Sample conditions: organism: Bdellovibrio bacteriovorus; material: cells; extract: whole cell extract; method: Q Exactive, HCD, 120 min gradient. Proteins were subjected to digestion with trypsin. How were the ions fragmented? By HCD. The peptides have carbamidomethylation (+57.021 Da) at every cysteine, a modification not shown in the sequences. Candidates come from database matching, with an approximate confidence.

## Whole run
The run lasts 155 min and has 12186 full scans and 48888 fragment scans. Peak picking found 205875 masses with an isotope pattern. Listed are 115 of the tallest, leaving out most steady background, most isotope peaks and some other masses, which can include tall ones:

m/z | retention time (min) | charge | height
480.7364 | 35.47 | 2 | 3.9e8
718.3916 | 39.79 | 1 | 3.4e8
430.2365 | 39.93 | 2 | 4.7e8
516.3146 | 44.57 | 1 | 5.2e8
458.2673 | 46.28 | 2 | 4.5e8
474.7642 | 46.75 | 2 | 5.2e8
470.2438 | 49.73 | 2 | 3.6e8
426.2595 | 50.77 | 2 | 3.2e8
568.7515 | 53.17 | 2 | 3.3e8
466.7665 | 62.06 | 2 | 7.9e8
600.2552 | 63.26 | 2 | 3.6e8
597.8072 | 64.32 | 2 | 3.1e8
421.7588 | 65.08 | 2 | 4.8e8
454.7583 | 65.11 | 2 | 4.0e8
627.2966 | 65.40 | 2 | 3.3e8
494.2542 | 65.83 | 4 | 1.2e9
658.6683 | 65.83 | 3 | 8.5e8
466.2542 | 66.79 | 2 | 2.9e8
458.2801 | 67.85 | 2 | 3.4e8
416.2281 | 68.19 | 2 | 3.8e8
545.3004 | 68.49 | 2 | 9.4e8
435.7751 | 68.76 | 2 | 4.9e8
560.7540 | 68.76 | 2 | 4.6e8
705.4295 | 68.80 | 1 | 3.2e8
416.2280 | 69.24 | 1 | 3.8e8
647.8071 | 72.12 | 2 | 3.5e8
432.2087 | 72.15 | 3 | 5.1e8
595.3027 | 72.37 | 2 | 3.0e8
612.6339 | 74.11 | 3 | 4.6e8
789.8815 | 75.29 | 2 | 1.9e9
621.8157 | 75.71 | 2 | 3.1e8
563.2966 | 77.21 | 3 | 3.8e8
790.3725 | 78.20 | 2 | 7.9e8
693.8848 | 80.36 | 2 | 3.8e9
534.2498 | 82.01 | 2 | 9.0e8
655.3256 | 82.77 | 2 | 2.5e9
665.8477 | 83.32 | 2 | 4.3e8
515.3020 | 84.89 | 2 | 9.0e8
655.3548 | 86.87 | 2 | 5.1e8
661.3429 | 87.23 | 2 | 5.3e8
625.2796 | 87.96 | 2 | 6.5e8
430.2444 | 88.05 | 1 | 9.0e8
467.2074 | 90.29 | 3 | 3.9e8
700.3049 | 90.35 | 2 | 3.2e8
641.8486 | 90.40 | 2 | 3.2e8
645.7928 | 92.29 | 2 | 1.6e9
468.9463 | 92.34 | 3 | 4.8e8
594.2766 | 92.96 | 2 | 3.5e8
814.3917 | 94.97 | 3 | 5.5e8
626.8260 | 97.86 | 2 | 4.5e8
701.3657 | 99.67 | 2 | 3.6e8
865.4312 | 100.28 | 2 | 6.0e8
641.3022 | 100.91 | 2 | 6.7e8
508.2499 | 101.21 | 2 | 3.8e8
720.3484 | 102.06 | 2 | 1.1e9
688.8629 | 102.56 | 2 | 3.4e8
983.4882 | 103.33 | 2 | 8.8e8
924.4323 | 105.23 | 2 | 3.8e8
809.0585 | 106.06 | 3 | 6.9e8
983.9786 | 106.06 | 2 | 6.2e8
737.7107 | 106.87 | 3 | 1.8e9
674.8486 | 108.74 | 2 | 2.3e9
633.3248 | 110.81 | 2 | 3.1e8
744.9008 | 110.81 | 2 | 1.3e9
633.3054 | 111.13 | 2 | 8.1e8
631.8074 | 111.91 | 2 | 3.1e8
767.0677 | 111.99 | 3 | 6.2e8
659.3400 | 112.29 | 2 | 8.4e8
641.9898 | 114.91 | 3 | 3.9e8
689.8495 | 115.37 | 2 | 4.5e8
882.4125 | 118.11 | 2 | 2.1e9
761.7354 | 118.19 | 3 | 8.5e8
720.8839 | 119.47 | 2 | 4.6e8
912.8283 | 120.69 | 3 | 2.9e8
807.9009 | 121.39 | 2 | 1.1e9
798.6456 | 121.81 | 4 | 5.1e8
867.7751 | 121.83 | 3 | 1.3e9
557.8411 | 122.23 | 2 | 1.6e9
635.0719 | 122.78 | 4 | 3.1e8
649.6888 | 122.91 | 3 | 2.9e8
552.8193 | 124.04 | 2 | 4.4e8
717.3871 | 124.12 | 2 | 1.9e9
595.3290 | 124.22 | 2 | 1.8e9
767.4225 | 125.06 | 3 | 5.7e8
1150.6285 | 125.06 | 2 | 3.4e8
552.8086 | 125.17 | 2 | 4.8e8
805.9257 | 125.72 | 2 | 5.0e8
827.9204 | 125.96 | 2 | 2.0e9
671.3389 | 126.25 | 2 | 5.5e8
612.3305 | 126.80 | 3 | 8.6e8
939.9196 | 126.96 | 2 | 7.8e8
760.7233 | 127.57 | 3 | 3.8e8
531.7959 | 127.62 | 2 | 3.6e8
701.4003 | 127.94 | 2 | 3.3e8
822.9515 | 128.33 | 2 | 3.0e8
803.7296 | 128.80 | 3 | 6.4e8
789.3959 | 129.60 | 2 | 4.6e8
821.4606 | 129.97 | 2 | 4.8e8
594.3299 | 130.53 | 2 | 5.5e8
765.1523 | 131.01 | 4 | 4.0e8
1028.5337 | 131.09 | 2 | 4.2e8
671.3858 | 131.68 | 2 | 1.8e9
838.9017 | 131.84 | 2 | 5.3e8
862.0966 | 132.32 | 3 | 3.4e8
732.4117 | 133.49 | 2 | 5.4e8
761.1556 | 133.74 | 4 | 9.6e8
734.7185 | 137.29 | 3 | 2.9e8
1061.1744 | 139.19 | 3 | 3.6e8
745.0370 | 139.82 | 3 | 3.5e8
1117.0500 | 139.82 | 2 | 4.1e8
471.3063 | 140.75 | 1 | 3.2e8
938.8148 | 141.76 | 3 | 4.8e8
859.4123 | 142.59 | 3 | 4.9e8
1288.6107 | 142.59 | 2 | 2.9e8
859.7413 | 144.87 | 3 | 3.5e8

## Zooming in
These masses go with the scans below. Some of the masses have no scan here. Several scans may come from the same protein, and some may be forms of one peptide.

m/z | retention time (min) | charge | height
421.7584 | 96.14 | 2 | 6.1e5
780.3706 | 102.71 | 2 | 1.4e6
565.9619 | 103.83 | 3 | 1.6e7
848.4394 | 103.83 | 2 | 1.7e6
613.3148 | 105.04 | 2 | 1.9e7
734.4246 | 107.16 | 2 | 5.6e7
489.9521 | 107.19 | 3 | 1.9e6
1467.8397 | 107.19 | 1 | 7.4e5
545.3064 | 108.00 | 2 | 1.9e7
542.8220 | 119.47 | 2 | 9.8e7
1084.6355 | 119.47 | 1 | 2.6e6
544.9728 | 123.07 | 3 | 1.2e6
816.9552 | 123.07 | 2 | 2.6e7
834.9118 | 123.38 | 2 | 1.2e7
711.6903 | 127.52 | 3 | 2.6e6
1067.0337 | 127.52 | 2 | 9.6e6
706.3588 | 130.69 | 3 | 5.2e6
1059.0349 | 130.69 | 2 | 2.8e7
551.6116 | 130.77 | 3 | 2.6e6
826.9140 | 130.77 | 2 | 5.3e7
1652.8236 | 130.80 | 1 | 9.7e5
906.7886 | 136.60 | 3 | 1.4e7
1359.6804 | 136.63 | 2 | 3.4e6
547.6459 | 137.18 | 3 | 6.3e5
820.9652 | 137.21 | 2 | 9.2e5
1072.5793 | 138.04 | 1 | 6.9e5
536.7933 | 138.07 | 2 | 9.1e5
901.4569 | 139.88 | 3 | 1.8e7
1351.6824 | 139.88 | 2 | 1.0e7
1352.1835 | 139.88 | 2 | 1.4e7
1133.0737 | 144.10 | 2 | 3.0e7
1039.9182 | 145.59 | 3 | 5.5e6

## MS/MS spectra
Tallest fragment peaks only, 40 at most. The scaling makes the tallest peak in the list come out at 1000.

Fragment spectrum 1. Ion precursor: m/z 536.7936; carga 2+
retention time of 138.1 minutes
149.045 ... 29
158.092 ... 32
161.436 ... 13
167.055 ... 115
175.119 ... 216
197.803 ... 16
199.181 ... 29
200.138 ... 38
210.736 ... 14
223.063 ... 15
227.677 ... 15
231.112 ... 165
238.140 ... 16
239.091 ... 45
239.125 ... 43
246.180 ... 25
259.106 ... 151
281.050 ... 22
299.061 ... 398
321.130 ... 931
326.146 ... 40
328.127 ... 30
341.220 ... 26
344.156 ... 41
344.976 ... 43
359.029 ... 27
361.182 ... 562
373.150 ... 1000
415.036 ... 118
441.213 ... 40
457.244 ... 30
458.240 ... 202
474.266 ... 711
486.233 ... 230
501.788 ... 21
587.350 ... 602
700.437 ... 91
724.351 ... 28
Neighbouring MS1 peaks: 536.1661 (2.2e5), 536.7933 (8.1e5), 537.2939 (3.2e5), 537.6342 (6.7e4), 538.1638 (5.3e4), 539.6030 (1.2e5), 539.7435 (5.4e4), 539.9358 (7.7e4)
Annotated peaks: b3 at 373.150, y4 at 474.266, y5 at 587.350, y3 at 361.182, b4 at 486.233, y1 at 175.119, a4 at 458.240, a2 at 231.112, b2 at 259.106, y6 at 700.437, y3-NH3 at 344.156, y1-NH3 at 158.092, y4-NH3 at 457.244, int(NLL) at 341.220
What it could be:
1. (pyro)-QFNLLIGER | firm

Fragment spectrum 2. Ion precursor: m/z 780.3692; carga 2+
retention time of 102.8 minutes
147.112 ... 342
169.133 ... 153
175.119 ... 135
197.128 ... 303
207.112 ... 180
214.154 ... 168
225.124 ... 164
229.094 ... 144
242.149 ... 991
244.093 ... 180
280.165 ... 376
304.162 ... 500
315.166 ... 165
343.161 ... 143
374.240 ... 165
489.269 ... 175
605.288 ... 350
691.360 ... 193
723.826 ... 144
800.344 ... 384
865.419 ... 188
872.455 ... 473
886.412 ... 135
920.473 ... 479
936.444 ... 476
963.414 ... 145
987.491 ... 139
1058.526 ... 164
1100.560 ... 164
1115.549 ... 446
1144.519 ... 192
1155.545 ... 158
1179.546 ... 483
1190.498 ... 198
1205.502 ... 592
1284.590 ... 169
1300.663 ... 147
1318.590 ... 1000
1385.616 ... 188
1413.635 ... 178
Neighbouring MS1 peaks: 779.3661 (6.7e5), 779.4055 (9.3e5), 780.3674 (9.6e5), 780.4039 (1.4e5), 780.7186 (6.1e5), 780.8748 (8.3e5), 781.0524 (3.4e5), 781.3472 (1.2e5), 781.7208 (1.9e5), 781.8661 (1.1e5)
Annotated peaks: y11 at 1318.590, b2 at 242.149, y10 at 1205.502, y6 at 800.344, y1 at 147.112, b12 at 1413.635, b11 at 1284.590, a2 at 214.154, b2-NH3 at 225.124, b10 at 1155.545, y7 at 963.414, y12^2+ at 723.826, b9-NH3 at 987.491
What it could be:
1. IQIGNAYPFEEEK with a sodium ion in place of a proton (+21.982 Da) (unlocalised) | good

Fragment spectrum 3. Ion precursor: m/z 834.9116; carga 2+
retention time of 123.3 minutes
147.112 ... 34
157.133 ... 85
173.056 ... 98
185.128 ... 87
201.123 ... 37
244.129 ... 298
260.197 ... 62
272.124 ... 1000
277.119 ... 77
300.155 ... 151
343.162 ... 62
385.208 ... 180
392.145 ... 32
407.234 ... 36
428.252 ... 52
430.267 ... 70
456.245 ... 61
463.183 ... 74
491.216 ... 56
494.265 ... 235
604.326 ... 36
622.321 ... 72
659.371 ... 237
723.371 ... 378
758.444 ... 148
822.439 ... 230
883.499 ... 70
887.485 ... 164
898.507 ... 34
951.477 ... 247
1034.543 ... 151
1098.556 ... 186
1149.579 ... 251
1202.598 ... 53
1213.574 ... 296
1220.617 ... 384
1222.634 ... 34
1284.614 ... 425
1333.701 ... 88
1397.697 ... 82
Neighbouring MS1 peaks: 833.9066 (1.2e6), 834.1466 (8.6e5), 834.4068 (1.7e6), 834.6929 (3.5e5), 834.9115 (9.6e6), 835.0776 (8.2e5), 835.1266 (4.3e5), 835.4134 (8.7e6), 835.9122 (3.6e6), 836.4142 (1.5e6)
Annotated peaks: b3 at 272.124, y11 at 1284.614, y11-CH4SO at 1220.617, y6 at 723.371, a3 at 244.129, y10 at 1213.574, y10-CH4SO at 1149.579, y8 at 951.477, y6-CH4SO at 659.371, y4 at 494.265, y7 at 822.439, y9 at 1098.556, b4 at 385.208, y8-CH4SO at 887.485, int(IAD) at 300.155, y7-CH4SO at 758.444, b2 at 173.056, y12-CH4SO at 1333.701, int(IA) at 185.128, int(IA-CO) at 157.133, y12 at 1397.697, int(FE) at 277.119, int(ADFE) at 463.183, y5 at 622.321, y4-CH4SO at 430.267, y2 at 260.197, b5 at 456.245, int(DFEV) at 491.216, a5 at 428.252, int(VT) at 201.123, y3 at 407.234, y1 at 147.112, int(DFE) at 392.145
What it could be:
1. DGVIADFEVTQSM(ox)LK | firm

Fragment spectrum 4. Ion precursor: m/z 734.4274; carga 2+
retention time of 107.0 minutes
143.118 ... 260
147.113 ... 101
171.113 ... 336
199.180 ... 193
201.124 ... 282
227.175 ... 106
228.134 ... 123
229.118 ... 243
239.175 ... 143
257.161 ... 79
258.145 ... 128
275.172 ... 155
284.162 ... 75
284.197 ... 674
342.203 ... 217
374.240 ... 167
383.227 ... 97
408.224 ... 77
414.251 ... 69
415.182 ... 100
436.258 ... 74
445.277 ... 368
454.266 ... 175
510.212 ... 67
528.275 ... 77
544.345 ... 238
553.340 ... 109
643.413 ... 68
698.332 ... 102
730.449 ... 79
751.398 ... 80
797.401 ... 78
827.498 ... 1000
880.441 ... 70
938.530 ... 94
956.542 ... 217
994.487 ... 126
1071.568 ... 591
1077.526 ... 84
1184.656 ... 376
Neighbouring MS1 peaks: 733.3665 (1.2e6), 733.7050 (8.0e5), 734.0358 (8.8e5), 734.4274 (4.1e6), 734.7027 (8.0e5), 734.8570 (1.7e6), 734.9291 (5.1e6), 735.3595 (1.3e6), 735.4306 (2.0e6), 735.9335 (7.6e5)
Annotated peaks: y8 at 827.498, b3 at 284.197, y10 at 1071.568, y11 at 1184.656, y4 at 445.277, b2 at 171.113, a2 at 143.118, y5 at 544.345, y9 at 956.542, int(ILD) at 342.203, int(II-CO) at 199.180, int(PSVVA) at 454.266, y3 at 374.240, y2 at 275.172, y2-NH3 at 258.145, int(VQ) at 228.134, int(II) at 227.175, y1 at 147.113, int(PSVV) at 383.227, y9-H2O at 938.530, y2-H2O at 257.161, y7 at 730.449, int(PSV) at 284.162, y8^2+ at 414.251, y6 at 643.413
What it could be:
1. GIILDEPSVVAVQK | firm
Probably co-isolated: DIVM(ox)NETLENFK/2 at m/z 734.85, with b2 at 229.118, y3 at 408.224, y6 at 751.398, y7 at 880.441, y8 at 994.487

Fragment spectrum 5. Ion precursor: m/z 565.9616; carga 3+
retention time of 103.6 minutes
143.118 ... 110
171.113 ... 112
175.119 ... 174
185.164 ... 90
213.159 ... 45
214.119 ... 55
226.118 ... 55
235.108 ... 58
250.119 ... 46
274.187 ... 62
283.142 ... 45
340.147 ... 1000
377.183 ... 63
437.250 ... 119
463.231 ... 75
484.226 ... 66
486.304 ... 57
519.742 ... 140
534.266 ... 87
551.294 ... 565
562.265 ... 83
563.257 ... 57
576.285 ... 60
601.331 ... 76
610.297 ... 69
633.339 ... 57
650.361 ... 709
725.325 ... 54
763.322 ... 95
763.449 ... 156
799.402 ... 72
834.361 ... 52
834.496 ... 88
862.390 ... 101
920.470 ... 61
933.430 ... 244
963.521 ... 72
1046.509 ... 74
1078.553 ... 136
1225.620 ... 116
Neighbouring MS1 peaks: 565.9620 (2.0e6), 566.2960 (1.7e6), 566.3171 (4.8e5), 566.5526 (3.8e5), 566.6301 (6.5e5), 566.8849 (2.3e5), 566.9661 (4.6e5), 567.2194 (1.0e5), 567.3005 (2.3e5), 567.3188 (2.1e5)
Annotated peaks: y5 at 650.361, y4 at 551.294, b9 at 933.430, y1 at 175.119, y6 at 763.449, y9 at 1078.553, y3 at 437.250, y10 at 1225.620, b2 at 171.113, a2 at 143.118, b8 at 862.390, int(IV-CO) at 185.164, y4-NH3 at 534.266, b10 at 1046.509, y8 at 963.521, int(VNY) at 377.183, y2 at 274.187, y5-NH3 at 633.339, int(VN) at 214.119, int(IV) at 213.159
What it could be:
1. VAGDKFDEAIVNYVR | firm

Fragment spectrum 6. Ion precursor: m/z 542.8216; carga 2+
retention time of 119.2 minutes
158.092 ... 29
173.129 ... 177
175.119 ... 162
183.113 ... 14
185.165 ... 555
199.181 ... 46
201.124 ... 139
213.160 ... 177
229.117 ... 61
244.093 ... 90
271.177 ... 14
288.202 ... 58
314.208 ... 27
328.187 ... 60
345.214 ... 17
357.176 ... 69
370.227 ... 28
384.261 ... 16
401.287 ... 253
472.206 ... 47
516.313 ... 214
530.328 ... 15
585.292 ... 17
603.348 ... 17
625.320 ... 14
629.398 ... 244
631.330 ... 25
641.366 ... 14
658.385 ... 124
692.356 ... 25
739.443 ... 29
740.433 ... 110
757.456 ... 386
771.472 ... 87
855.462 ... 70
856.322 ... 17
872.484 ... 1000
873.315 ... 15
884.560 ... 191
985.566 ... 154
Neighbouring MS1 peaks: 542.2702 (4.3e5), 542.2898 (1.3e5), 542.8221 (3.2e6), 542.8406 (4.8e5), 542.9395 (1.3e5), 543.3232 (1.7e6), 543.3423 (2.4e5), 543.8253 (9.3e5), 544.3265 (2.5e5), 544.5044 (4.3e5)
Annotated peaks: y7 at 872.484, a2 at 185.165, y6 at 757.456, y3 at 401.287, y5 at 629.398, y4 at 516.313, b2 at 213.160, y1 at 175.119, y8 at 985.566, y6-NH3 at 740.433, int(DQ) at 244.093, y7-NH3 at 855.462, int(LDQ) at 357.176, int(LD) at 229.117, b3 at 328.187, y2 at 288.202, int(DQLD) at 472.206, y6-H2O at 739.443, y1-NH3 at 158.092, y6-H2O^2+ at 370.227, y3-NH3 at 384.261, y2-NH3 at 271.177
What it could be:
1. VLDQLDLLR | firm
Probably co-isolated: TVLIQELIR/2 at m/z 542.84, with b2 at 201.124, b3 at 314.208, y4 at 530.328, y5 at 658.385, y6 at 771.472, y7 at 884.560

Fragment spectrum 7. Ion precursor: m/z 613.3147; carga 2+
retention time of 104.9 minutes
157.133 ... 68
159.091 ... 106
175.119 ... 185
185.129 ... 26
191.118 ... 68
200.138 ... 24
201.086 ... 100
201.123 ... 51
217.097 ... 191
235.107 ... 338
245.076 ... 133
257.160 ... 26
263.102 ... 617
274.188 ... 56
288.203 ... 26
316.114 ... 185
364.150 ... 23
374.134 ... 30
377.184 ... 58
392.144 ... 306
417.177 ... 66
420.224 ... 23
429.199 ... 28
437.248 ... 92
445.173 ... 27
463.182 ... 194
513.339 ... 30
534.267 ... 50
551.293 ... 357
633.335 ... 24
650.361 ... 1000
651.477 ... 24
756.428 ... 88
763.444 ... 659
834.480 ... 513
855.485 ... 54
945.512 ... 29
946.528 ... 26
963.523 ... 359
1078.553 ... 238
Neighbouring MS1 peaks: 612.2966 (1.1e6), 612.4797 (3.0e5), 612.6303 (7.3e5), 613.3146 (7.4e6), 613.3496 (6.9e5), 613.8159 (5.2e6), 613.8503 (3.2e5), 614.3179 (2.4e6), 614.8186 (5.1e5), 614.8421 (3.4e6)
Relative to scan 5, the neutral mass is about 470.25 Da lighter. The peaks in common include scan 5's y1, y2, y3, y4, y5, y6, y8 and y9. Moved by the same mass: scan 5's b8 to 392.144 (b3 here), b9 to 463.182 (b4 here).
Annotated peaks: y5 at 650.361, y6 at 763.444, b2 at 263.102, y7 at 834.480, y8 at 963.523, y4 at 551.293, a2 at 235.107, b3 at 392.144, y9 at 1078.553, b4 at 463.182, int(DEA) at 316.114, y1 at 175.119, int(DE) at 245.076, int(EA) at 201.086, y3 at 437.248, int(AI-CO) at 157.133, int(VNY) at 377.184, y2 at 274.188, y4-NH3 at 534.267, b3-H2O at 374.134, y8-H2O at 945.512, int(DEAI) at 429.199, b4-H2O at 445.173, y2-NH3 at 257.160, int(AI) at 185.129, y5-NH3 at 633.335, a3 at 364.150, y3-NH3 at 420.224
What it could be:
1. FDEAIVNYVR | firm

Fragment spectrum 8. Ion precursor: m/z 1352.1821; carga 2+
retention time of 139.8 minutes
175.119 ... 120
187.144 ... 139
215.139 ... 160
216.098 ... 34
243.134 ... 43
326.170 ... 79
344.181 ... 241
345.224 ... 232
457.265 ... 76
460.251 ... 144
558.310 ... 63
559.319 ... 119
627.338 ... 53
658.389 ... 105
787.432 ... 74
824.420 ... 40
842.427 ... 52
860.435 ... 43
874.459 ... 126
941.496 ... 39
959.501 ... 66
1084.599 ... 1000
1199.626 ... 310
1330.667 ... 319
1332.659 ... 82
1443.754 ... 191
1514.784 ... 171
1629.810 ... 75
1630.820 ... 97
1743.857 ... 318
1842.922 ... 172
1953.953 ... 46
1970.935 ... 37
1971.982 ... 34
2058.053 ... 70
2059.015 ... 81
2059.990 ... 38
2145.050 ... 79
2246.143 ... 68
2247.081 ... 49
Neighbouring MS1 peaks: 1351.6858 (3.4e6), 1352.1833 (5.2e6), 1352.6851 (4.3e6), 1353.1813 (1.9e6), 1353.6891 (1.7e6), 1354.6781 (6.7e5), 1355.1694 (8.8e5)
Annotated peaks: y10 at 1084.599, y12 at 1330.667, y16 at 1743.857, y11 at 1199.626, b3 at 344.181, y3 at 345.224, y13 at 1443.754, y17 at 1842.922, y14 at 1514.784, b2 at 215.139, y4 at 460.251, a2 at 187.144, y8 at 874.459, y1 at 175.119, y5 at 559.319, y6 at 658.389, y15 iso1 at 1630.820, y20 at 2145.050, b3-H2O at 326.170, b4 at 457.265, y15 at 1629.810, y7 at 787.432, b9 at 959.501, b5 at 558.310, b6-H2O at 627.338, b8-H2O at 842.427, y18-NH3 at 1953.953, b8 at 860.435, int(IE) at 243.134, b9-H2O at 941.496, int(SQ) at 216.098
What it could be:
1. TIEITSSQVNDALMDPLSEVVDAVR picked at isotope +1 | firm

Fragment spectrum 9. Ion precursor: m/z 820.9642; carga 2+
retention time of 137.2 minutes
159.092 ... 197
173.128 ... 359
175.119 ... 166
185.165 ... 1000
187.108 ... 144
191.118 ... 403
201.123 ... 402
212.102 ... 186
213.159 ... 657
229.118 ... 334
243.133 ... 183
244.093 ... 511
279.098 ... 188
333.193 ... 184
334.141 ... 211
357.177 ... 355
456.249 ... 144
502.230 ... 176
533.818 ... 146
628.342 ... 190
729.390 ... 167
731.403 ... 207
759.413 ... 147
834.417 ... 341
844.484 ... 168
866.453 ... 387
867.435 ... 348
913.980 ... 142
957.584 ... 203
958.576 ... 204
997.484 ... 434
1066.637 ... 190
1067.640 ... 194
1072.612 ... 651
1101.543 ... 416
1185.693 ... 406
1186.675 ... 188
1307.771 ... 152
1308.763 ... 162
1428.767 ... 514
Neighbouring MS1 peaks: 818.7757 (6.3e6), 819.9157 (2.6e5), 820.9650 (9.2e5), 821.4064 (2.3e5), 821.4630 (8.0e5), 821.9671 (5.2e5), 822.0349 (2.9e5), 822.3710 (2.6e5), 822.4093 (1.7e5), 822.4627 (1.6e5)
Against scan 6, this peptide measures about 556.29 Da heavier. Recurring here: scan 6's b2. Moved by the same mass: that scan's y1 to 731.403 (y6 here), y2 to 844.484 (y7 here), y3 to 957.584 (y8 here), y4 to 1072.612 (y9 here), y5 to 1185.693 (y10 here).
Annotated peaks: a2 at 185.165, b2 at 213.159, y9 at 1072.612, y12 at 1428.767, y10 at 1185.693, int(LDQ) at 357.177, y6 at 731.403, y8 at 957.584, b9 iso1 at 1067.640, b9 at 1066.637, y7 at 844.484, b11 at 1307.771, b9^2+ at 533.818, b4 at 456.249
What it could be:
1. VLDQLDLLRQLTVD | firm

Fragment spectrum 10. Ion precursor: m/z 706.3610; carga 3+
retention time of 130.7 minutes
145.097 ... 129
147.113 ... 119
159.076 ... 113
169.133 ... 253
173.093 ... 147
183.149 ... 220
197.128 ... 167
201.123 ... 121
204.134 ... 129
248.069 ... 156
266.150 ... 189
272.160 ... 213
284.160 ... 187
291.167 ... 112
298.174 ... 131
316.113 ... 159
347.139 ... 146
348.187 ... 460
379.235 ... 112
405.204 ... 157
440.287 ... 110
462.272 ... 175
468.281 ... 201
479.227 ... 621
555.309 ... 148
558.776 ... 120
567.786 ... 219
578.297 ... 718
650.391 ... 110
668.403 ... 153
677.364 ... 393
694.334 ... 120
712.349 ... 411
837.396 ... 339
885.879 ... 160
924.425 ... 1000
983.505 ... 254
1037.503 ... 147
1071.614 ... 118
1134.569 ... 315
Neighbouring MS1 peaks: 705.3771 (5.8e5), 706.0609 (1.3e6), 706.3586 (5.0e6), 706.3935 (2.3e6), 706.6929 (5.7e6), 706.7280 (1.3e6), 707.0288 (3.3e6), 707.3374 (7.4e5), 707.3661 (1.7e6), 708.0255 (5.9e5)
Annotated peaks: y9 at 924.425, y6 at 578.297, y5 at 479.227, y4 at 348.187, y7 at 677.364, y8 at 837.396, y11 at 1134.569, b10 at 983.505, int(PV-CO) at 169.133, y11^2+ at 567.786, b3 at 272.160, b5 at 468.281, int(PVS-H2O) at 266.150, int(PVS) at 284.160, int(PV) at 197.128, int(AED) at 316.113, int(SC) at 248.069, b7 at 668.403, b6 at 555.309, y10 at 1037.503, int(SCV) at 347.139, int(PLS) at 298.174, y2 at 204.134, int(SI) at 201.123, y11-H2O^2+ at 558.776, y1 at 147.113, b2 at 159.076, y3 at 291.167, a5 at 440.287, b7-H2O at 650.391
What it could be:
1. TGLPVSIAEDPLSCVVMGSGK | firm

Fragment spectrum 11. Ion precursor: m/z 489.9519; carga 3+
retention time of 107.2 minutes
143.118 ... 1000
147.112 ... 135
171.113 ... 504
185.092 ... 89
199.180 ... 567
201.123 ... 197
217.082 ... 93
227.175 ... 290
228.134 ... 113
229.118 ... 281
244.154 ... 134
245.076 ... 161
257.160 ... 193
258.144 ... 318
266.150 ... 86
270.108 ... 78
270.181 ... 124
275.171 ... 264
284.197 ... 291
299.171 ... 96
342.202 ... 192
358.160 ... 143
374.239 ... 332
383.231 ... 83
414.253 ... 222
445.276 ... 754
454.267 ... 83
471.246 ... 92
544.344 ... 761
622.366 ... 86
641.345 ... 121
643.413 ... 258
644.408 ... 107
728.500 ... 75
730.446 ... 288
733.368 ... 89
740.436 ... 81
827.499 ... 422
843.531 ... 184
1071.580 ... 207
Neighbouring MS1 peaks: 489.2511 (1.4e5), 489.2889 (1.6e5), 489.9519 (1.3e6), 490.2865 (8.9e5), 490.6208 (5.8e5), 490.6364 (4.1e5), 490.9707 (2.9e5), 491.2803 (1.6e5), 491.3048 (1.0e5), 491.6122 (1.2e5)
Same neutral mass as scan 4, in a different charge state and at about the same time. Shared peaks include scan 4's y2, y3, y4, y5, y6, y7, y8 and y8^2+.
Annotated peaks: a2 at 143.118, y5 at 544.344, y4 at 445.276, int(II-CO) at 199.180, b2 at 171.113, y8 at 827.499, y3 at 374.239, y2-NH3 at 258.144, b3 at 284.197, int(II) at 227.175, y7 at 730.446, int(LD) at 229.118, y2 at 275.171, y6 at 643.413, y8^2+ at 414.253, int(LD-CO) at 201.123, y2-H2O at 257.160, int(ILD) at 342.202, int(DE) at 245.076, int(LDE) at 358.160, y1 at 147.112, int(VVA) at 270.181, b6 at 641.345, int(VQ) at 228.134, int(AVQ) at 299.171, int(DE-CO) at 217.082, int(ILDE) at 471.246, int(PS) at 185.092, int(PSVVA) at 454.267, int(PSVV) at 383.231
What it could be:
1. GIILDEPSVVAVQK | firm

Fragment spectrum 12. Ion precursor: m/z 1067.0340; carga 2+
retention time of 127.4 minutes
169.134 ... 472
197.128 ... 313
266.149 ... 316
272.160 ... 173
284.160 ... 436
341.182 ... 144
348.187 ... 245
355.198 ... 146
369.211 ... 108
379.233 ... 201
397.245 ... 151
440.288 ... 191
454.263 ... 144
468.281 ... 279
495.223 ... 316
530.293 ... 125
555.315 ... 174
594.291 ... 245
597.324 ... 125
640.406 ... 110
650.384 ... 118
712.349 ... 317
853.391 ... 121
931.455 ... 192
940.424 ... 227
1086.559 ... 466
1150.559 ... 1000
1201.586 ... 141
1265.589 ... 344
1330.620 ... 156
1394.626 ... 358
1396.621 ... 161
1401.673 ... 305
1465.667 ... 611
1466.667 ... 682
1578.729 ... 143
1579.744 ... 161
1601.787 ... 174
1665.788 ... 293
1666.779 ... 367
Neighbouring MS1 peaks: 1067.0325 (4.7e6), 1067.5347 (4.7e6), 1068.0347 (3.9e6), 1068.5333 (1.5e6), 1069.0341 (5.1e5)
Relative to scan 10, this peptide measures about 15.99 Da heavier. Recurring here: scan 10's b3, b5, b6 and y4. Moved by the same mass: that scan's y5 to 495.223, y6 to 594.291, y8 to 853.391, y9 to 940.424, y11 to 1150.559.
Annotated peaks: y11 at 1150.559, y14 iso1 at 1466.667, y14 at 1465.667, int(PV-CO) at 169.134, y11-CH4SO at 1086.559, int(PVS) at 284.160, y16 iso1 at 1666.779, y13 at 1394.626, y12 at 1265.589, y5 at 495.223, int(PVS-H2O) at 266.149, int(PV) at 197.128, y14-CH4SO at 1401.673, y16 at 1665.788, b5 at 468.281, y4 at 348.187, y6 at 594.291, y9 at 940.424, y18^2+ at 931.455, a5 at 440.288, b6 at 555.315, y16-CH4SO at 1601.787, b3 at 272.160, int(LPVS) at 397.245, y12-CH4SO at 1201.586, int(PVSIAE) at 597.324, y6-CH4SO at 530.293, y8 at 853.391, b7-H2O at 650.384, b4 at 369.211
What it could be:
1. TGLPVSIAEDPLSCVVM(ox)GSGK | firm

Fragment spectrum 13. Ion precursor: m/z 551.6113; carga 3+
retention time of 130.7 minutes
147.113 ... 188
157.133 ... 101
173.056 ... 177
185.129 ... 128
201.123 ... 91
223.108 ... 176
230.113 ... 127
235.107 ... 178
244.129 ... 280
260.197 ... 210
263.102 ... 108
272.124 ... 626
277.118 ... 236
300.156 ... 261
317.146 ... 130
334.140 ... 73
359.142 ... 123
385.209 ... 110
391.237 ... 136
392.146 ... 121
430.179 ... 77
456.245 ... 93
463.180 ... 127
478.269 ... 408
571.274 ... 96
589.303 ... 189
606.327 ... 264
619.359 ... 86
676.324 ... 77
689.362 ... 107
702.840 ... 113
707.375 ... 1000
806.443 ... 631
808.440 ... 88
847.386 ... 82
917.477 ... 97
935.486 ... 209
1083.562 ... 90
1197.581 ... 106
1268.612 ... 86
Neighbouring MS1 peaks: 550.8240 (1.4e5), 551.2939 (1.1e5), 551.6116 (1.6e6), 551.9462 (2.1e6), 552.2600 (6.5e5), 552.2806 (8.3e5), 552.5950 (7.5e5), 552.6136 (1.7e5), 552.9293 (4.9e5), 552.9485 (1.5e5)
Against scan 3, this peptide measures about 16.00 Da lighter. The peaks in common include that scan's b2, b3, b4, b5, y1 and y2. Shifted by that mass: scan 3's y3 to 391.237, y4 to 478.269, y5 to 606.327, y6 to 707.375, y7 to 806.443.
Annotated peaks: y6 at 707.375, y7 at 806.443, b3 at 272.124, y4 at 478.269, a3 at 244.129, y5 at 606.327, int(IAD) at 300.156, int(FE) at 277.118, y2 at 260.197, y8 at 935.486, y5-NH3 at 589.303, y1 at 147.113, int(DF-CO) at 235.107, b2 at 173.056, y3 at 391.237, int(TQS) at 317.146, int(IA) at 185.129, int(ADFE) at 463.180, int(TQ) at 230.113, int(DFE) at 392.146, b4 at 385.209, int(DF) at 263.102, y6-H2O at 689.362, y10 at 1197.581, int(IA-CO) at 157.133, y8-H2O at 917.477, b6 at 571.274, b5 at 456.245, int(VT) at 201.123, y11 at 1268.612, b8 at 847.386, int(ADF) at 334.140
What it could be:
1. DGVIADFEVTQSMLK | firm

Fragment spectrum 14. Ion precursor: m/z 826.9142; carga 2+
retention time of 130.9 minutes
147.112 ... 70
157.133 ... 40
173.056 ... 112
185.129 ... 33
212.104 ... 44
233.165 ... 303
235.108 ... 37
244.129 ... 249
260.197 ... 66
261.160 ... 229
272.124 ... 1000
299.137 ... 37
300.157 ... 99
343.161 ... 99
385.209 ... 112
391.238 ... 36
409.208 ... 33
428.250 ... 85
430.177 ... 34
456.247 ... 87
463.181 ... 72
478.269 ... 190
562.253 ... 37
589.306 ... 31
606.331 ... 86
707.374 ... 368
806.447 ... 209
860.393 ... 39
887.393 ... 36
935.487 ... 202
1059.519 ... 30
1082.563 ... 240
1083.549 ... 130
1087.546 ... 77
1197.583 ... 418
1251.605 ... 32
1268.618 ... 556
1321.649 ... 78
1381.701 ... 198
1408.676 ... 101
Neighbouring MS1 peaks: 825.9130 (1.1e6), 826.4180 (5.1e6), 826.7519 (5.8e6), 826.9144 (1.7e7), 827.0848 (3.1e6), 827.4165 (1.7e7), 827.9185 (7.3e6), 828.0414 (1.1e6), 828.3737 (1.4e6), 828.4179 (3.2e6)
The same neutral mass as scan 13, in a different charge state and at about the same time. The peaks in common include scan 13's y3, y4, y5, y6, y7, y8, y10 and y11.
Annotated peaks: b3 at 272.124, y11 at 1268.618, y10 at 1197.583, y6 at 707.374, a3 at 244.129, y9 at 1082.563, y7 at 806.447, y8 at 935.487, y12 at 1381.701, y4 at 478.269, b4 at 385.209, b2 at 173.056, int(IAD) at 300.157, b5 at 456.247, y5 at 606.331, a5 at 428.250, int(ADFE) at 463.181, y1 at 147.112, y2 at 260.197, int(IA-CO) at 157.133, y3 at 391.238, int(IA) at 185.129, y11-NH3 at 1251.605, y5-NH3 at 589.306
What it could be:
1. DGVIADFEVTQSMLK | firm

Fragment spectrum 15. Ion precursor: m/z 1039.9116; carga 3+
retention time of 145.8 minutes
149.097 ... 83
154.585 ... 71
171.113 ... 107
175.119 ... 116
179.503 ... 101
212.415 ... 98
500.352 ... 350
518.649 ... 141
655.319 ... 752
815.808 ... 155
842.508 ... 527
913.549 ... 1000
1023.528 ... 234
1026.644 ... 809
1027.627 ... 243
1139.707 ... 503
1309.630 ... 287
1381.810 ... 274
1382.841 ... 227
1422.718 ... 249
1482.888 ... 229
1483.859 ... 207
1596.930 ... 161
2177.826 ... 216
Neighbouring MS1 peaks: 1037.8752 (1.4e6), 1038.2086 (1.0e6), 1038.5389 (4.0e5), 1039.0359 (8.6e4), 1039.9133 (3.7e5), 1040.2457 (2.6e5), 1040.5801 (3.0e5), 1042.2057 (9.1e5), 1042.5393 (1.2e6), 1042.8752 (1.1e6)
Annotated peaks: y8 at 913.549, y9 at 1026.644, y7 at 842.508, y10 at 1139.707, y4 at 500.352, b13 at 1309.630, y14 at 1381.810, b14 at 1422.718, b10 at 1023.528, y15 at 1482.888, y1 at 175.119, a2 at 171.113
What it could be:
1. TPPELASDIVDNGIVLTGGGALLANLDVLLR picked at isotope +1 | good

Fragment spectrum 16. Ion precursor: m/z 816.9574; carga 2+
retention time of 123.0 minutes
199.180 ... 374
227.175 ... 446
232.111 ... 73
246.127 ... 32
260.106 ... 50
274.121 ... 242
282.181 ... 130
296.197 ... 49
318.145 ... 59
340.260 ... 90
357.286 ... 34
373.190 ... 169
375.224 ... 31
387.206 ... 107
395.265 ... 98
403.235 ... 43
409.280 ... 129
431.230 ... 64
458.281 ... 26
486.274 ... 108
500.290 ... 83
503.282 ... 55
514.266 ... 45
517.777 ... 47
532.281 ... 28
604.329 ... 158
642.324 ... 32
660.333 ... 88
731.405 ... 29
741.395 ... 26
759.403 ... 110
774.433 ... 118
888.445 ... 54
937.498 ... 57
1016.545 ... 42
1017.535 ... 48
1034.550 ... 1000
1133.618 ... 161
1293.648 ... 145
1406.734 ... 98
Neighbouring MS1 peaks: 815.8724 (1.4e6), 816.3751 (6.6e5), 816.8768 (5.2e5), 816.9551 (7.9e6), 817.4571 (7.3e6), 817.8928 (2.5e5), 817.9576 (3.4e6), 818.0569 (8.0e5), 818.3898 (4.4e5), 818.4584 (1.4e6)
Annotated peaks: y9 at 1034.550, b2 at 227.175, a2 at 199.180, int(IC) at 274.121, int(ICV) at 373.190, y10 at 1133.618, y5 at 604.329, y11 at 1293.648, y7 at 774.433, int(IICV) at 486.274, int(IIC) at 387.206, y12 at 1406.734, b3 at 340.260, int(PYGITQ) at 660.333, b4 at 500.290, int(CV-CO) at 232.111, int(PYGI) at 431.230, int(PYG) at 318.145, y8 at 937.498, y4 at 503.282, int(CV) at 260.106, y9^2+ at 517.777, y9-H2O at 1016.545, int(IC-CO) at 246.127, y3 at 375.224
What it could be:
1. IIICVPYGITQVEK | firm

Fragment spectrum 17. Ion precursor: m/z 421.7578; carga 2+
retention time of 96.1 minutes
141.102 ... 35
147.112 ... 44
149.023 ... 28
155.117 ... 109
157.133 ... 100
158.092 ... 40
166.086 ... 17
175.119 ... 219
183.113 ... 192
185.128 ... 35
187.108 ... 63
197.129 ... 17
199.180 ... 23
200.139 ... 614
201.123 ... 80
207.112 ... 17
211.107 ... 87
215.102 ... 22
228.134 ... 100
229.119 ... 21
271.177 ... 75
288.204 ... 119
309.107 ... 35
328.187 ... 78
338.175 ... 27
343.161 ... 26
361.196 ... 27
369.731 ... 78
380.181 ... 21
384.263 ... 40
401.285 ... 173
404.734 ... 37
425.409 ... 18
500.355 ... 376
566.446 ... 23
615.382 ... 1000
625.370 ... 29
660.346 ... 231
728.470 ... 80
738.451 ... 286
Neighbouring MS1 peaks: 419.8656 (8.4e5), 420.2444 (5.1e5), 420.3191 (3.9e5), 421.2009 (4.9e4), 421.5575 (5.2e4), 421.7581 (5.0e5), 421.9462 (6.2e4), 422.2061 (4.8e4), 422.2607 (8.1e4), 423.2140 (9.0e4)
Annotated peaks: y5 at 615.382, a2 at 200.139, y4 at 500.355, y1 at 175.119, y3 at 401.285, y2 at 288.204, b2 at 228.134, b2-NH3 at 211.107, int(LD-CO) at 201.123, y6 at 728.470, int(LDV) at 328.187, y2-NH3 at 271.177, int(DV-CO) at 187.108, y3-NH3 at 384.263, y1-NH3 at 158.092, b3 at 343.161, int(DV) at 215.102, int(LD) at 229.119
What it could be:
1. NLDVLLR | firm

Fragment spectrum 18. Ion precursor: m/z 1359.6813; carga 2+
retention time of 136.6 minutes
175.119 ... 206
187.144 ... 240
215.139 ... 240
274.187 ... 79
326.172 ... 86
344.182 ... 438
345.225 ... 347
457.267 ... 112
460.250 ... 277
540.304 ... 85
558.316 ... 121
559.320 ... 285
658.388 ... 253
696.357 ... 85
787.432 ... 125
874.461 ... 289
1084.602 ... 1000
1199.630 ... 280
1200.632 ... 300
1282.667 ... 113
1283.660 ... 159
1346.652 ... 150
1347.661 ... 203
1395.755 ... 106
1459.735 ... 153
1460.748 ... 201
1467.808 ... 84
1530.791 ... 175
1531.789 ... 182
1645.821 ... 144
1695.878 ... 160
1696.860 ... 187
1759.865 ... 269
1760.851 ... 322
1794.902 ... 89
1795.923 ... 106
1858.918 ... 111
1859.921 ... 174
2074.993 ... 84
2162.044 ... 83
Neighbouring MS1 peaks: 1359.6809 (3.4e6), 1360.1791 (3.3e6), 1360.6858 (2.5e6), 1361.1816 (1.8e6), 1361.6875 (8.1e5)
Annotated peaks: y10 at 1084.602, b3 at 344.182, y3 at 345.225, y11 iso1 at 1200.632, y8 at 874.461, y5 at 559.320, y11 at 1199.630, y4 at 460.250, y16 at 1759.865, y6 at 658.388, a2 at 187.144, b2 at 215.139, y1 at 175.119, y12 iso1 at 1347.661, y13 iso1 at 1460.748, y14 iso1 at 1531.789, y14 at 1530.791, y17 iso1 at 1859.921, y12-CH4SO iso1 at 1283.660, y13 at 1459.735, y12 at 1346.652, y15 at 1645.821, y7 at 787.432, b5 at 558.316, y12-CH4SO at 1282.667, b4 at 457.267, y17 at 1858.918, y13-CH4SO at 1395.755, b3-H2O at 326.172, b5-H2O at 540.304, y2 at 274.187
What it could be:
1. TIEITSSQVNDALM(ox)DPLSEVVDAVR | firm

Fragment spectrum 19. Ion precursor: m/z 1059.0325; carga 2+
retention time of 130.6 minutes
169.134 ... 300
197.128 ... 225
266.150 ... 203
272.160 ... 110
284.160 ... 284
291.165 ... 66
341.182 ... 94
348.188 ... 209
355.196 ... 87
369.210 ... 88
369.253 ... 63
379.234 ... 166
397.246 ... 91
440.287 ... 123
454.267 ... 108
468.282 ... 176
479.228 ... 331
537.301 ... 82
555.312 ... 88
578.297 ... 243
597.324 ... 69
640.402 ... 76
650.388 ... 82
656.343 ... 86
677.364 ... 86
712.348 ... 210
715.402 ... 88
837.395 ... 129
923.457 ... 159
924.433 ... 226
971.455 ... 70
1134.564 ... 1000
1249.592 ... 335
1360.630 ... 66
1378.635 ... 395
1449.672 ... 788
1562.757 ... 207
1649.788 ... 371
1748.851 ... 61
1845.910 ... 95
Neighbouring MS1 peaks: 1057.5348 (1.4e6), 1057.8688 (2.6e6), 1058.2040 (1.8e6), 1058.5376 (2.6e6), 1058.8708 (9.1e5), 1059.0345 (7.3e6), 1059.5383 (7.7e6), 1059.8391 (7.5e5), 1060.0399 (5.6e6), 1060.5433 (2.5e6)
Same neutral mass as scan 10, in a different charge state and at about the same time. Shared peaks include that scan's y3, y4, y5, y6, y7, y8, y9 and y11.
Annotated peaks: y11 at 1134.564, y14 at 1449.672, y13 at 1378.635, y16 at 1649.788, y12 at 1249.592, y5 at 479.228, int(PV-CO) at 169.134, int(PVS) at 284.160, y6 at 578.297, y9 at 924.433, int(PV) at 197.128, y4 at 348.188, y15 at 1562.757, int(PVS-H2O) at 266.150, b5 at 468.282, y18^2+ at 923.457, y8 at 837.395, a5 at 440.287, b3 at 272.160, y18 at 1845.910, int(LPVS) at 397.246, b4 at 369.210, b6 at 555.312, y7 at 677.364, int(PLSCVV) at 656.343, b7-H2O at 650.388, b6-H2O at 537.301, int(PVSIAE) at 597.324, y3 at 291.165, y13-H2O at 1360.630, y17 at 1748.851
What it could be:
1. TGLPVSIAEDPLSCVVMGSGK | firm

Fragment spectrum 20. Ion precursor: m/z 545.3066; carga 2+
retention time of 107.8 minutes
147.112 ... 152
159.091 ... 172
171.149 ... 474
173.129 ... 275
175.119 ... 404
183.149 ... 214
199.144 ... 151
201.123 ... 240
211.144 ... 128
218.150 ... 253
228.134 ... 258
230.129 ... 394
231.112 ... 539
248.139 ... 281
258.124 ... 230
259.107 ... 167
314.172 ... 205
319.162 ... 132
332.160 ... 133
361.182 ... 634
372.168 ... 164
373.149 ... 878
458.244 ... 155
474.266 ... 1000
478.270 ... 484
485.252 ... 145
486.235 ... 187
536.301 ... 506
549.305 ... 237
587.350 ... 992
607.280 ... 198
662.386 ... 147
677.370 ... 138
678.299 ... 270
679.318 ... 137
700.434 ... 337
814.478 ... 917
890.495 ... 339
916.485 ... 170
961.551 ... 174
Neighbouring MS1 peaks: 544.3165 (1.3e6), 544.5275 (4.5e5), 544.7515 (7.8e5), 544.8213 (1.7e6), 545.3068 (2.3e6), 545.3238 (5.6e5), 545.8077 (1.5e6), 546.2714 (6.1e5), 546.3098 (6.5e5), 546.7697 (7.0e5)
Relative to scan 1, the neutral mass is about 17.03 Da heavier. Shared peaks include scan 1's y1, y3, y4, y5 and y6.
Annotated peaks: y4 at 474.266, y5 at 587.350, y7 at 814.478, b3-NH3 at 373.149, y3 at 361.182, precursor-H2O^2+ at 536.301, y1 at 175.119, y6 at 700.434, a2 at 248.139, int(NL) at 228.134, b2-H2O at 258.124, b4-NH3 at 486.235, y8 at 961.551, b2-NH3 at 259.107, b3-H2O at 372.168, b4-H2O at 485.252
What it could be:
1. QFNLLIGER | firm
Probably co-isolated: VVDLLAPYAK/2 at m/z 544.82, with y1 at 147.112, b2 at 199.144, y2 at 218.150, b3 at 314.172, y5 at 549.305, y6 at 662.386, y8 at 890.495

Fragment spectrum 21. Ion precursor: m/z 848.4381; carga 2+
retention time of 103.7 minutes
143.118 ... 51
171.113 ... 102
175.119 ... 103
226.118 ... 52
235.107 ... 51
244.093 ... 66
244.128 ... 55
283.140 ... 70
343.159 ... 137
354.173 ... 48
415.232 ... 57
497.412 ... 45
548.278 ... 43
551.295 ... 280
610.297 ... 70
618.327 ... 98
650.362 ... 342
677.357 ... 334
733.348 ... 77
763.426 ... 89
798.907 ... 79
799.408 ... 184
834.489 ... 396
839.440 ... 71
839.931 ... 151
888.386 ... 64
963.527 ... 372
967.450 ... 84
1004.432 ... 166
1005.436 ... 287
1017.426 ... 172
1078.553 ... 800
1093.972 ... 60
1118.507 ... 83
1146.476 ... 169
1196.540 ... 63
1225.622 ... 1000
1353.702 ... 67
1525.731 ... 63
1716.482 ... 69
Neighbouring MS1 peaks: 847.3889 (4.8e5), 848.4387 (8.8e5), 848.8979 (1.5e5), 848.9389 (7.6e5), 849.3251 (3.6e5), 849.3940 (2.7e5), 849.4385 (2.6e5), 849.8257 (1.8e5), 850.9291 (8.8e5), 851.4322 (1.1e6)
Same neutral mass as scan 5, at another charge and at about the same time. Shared peaks include that scan's b2, y1, y4, y5, y8, y9 and y10.
Annotated peaks: y10 at 1225.622, y9 at 1078.553, y7 at 834.489, y8 at 963.527, y5 at 650.362, y11^2+ at 677.357, y4 at 551.295, precursor-NH3^2+ at 839.931, b4 at 343.159, y1 at 175.119, b2 at 171.113, b6 at 618.327, y14^2+ at 798.907, b7 at 733.348, precursor-H2O^2+ at 839.440, y11 at 1353.702, int(AGD) at 244.093, int(DK) at 244.128, a2 at 143.118
What it could be:
1. VAGDKFDEAIVNYVR | firm

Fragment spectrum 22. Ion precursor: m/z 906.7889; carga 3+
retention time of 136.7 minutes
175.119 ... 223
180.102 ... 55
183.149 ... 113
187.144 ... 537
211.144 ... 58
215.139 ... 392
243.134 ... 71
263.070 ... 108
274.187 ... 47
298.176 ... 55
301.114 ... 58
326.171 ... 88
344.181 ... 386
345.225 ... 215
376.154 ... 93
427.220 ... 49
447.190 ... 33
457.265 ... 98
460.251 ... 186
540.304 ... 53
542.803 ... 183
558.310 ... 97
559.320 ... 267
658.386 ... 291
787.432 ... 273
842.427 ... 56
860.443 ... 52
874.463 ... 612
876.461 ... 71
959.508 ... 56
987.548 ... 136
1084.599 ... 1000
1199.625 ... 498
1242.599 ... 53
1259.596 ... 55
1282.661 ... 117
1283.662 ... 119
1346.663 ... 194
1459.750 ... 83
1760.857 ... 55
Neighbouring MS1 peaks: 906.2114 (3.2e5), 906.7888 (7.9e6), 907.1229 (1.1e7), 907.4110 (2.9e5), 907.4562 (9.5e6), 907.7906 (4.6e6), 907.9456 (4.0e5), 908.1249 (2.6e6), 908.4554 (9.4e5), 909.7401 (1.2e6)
The same neutral mass as scan 18, in a different charge state and at about the same time. Recurring here: that scan's y5, y6, y7, y8, y10, y11, y12 and y13.
Annotated peaks: y10 at 1084.599, y8 at 874.463, a2 at 187.144, y11 at 1199.625, b2 at 215.139, b3 at 344.181, y6 at 658.386, y7 at 787.432, y5 at 559.320, y1 at 175.119, y3 at 345.225, y12 at 1346.663, y4 at 460.251, y10^2+ at 542.803, y9 at 987.548, y12-CH4SO iso1 at 1283.662, y12-CH4SO at 1282.661, int(PL-CO) at 183.149, int(M(ox)D) at 263.070, b4 at 457.265, b5 at 558.310, int(LM(ox)D) at 376.154, b3-H2O at 326.171, y13 at 1459.750, int(IE) at 243.134, int(PL) at 211.144, int(NDA) at 301.114, b9 at 959.508, b8-H2O at 842.427, int(PLS) at 298.176, b5-H2O at 540.304, b8 at 860.443, int(PLSE) at 427.220, y2 at 274.187, int(DALM(ox)) at 447.190
What it could be:
1. TIEITSSQVNDALM(ox)DPLSEVVDAVR | firm

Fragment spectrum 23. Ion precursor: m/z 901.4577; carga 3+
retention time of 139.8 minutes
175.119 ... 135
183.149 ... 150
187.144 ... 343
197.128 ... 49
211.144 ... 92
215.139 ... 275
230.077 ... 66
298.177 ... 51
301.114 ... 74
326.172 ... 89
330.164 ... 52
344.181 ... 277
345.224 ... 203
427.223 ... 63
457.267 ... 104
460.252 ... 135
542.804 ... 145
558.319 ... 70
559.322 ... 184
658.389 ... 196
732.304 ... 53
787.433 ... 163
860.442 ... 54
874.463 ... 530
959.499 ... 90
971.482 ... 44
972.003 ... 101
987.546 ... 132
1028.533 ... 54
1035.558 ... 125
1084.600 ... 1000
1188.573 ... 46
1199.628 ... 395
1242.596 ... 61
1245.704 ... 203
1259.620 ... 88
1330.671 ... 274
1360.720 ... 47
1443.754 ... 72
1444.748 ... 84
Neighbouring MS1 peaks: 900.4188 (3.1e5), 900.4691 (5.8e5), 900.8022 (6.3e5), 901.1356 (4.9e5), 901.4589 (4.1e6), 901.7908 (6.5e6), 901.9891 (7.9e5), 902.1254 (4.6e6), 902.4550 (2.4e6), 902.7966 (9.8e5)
Against scan 22, the neutral mass is about 15.99 Da lighter. Shared peaks include scan 22's y5, y6, y7, y8, y9, y10, y10^2+ and y11. Shifted by that mass: scan 22's y12 to 1330.671, y13 to 1443.754.
Annotated peaks: y10 at 1084.600, y8 at 874.463, y11 at 1199.628, a2 at 187.144, b3 at 344.181, b2 at 215.139, y12 at 1330.671, y3 at 345.224, y6 at 658.389, y5 at 559.322, y7 at 787.433, int(PL-CO) at 183.149, y10^2+ at 542.804, y1 at 175.119, y4 at 460.252, y9 at 987.546, b4 at 457.267, int(PL) at 211.144, b9 at 959.499, b3-H2O at 326.172, b12 at 1259.620, y13 iso1 at 1444.748, int(NDA) at 301.114, y13 at 1443.754, b5 at 558.319, int(ND) at 230.077, b12-NH3 at 1242.596, b8 at 860.442, int(PLS) at 298.177, b2-H2O at 197.128, b11 at 1188.573
What it could be:
1. TIEITSSQVNDALMDPLSEVVDAVR | firm
Probably co-isolated: ITDLDPLPNFLLFER/2 at m/z 901.99, with b3 at 330.164, y8 at 1035.558, y10 at 1245.704, y11 at 1360.720

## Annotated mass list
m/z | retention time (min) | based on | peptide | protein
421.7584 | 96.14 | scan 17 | NLDVLLR | mreB
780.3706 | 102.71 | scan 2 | IQIGNAYPFEEEK plus a sodium ion in place of a proton (+21.982 Da), site not determined | mreB
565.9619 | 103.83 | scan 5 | VAGDKFDEAIVNYVR | mreB
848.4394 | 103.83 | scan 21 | VAGDKFDEAIVNYVR | mreB
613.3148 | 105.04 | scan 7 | FDEAIVNYVR | mreB
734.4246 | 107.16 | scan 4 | GIILDEPSVVAVQK | mreB
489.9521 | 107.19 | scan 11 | GIILDEPSVVAVQK | mreB
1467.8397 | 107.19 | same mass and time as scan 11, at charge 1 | GIILDEPSVVAVQK | mreB
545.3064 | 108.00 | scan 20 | QFNLLIGER | mreB
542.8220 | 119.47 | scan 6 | VLDQLDLLR | mreB
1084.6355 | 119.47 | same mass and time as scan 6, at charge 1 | VLDQLDLLR | mreB
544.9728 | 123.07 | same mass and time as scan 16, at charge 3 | IIICVPYGITQVEK | mreB
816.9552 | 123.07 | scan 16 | IIICVPYGITQVEK | mreB
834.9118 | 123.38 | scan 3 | DGVIADFEVTQSM(ox)LK | mreB
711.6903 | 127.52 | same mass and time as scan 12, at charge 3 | TGLPVSIAEDPLSCVVM(ox)GSGK | mreB
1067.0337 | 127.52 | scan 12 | TGLPVSIAEDPLSCVVM(ox)GSGK | mreB
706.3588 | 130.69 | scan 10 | TGLPVSIAEDPLSCVVMGSGK | mreB
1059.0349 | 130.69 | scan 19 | TGLPVSIAEDPLSCVVMGSGK | mreB
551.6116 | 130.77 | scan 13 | DGVIADFEVTQSMLK | mreB
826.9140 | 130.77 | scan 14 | DGVIADFEVTQSMLK | mreB
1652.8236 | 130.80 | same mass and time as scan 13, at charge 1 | DGVIADFEVTQSMLK | mreB
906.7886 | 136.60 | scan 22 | TIEITSSQVNDALM(ox)DPLSEVVDAVR | mreB
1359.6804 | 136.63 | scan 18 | TIEITSSQVNDALM(ox)DPLSEVVDAVR | mreB
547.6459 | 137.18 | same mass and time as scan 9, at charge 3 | VLDQLDLLRQLTVD | mreB
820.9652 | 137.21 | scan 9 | VLDQLDLLRQLTVD | mreB
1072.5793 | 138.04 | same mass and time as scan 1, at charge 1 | (pyro)-QFNLLIGER | mreB
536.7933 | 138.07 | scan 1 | (pyro)-QFNLLIGER | mreB
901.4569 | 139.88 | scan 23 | TIEITSSQVNDALMDPLSEVVDAVR | mreB
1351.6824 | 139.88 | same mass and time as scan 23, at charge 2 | TIEITSSQVNDALMDPLSEVVDAVR | mreB
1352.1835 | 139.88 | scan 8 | TIEITSSQVNDALMDPLSEVVDAVR picked at isotope +1 | mreB
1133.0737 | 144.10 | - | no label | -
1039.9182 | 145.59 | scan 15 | TPPELASDIVDNGIVLTGGGALLANLDVLLR picked at isotope +1 | mreB

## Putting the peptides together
- Scans 1, 2, 3, 4, 5, 6, 7, 8, 9, 10, 11, 12, 13, 14, 15, 16, 17, 18, 19, 20, 21, 22 and 23: 13 peptides of Cell shape-determining protein MreB (mreB, Q6MR84). These scans cover residues 48-61, 96-110, 128-141, 207-221, 223-231, 238-250, 266-290, 296-326 and 329-363 of its 363 residues.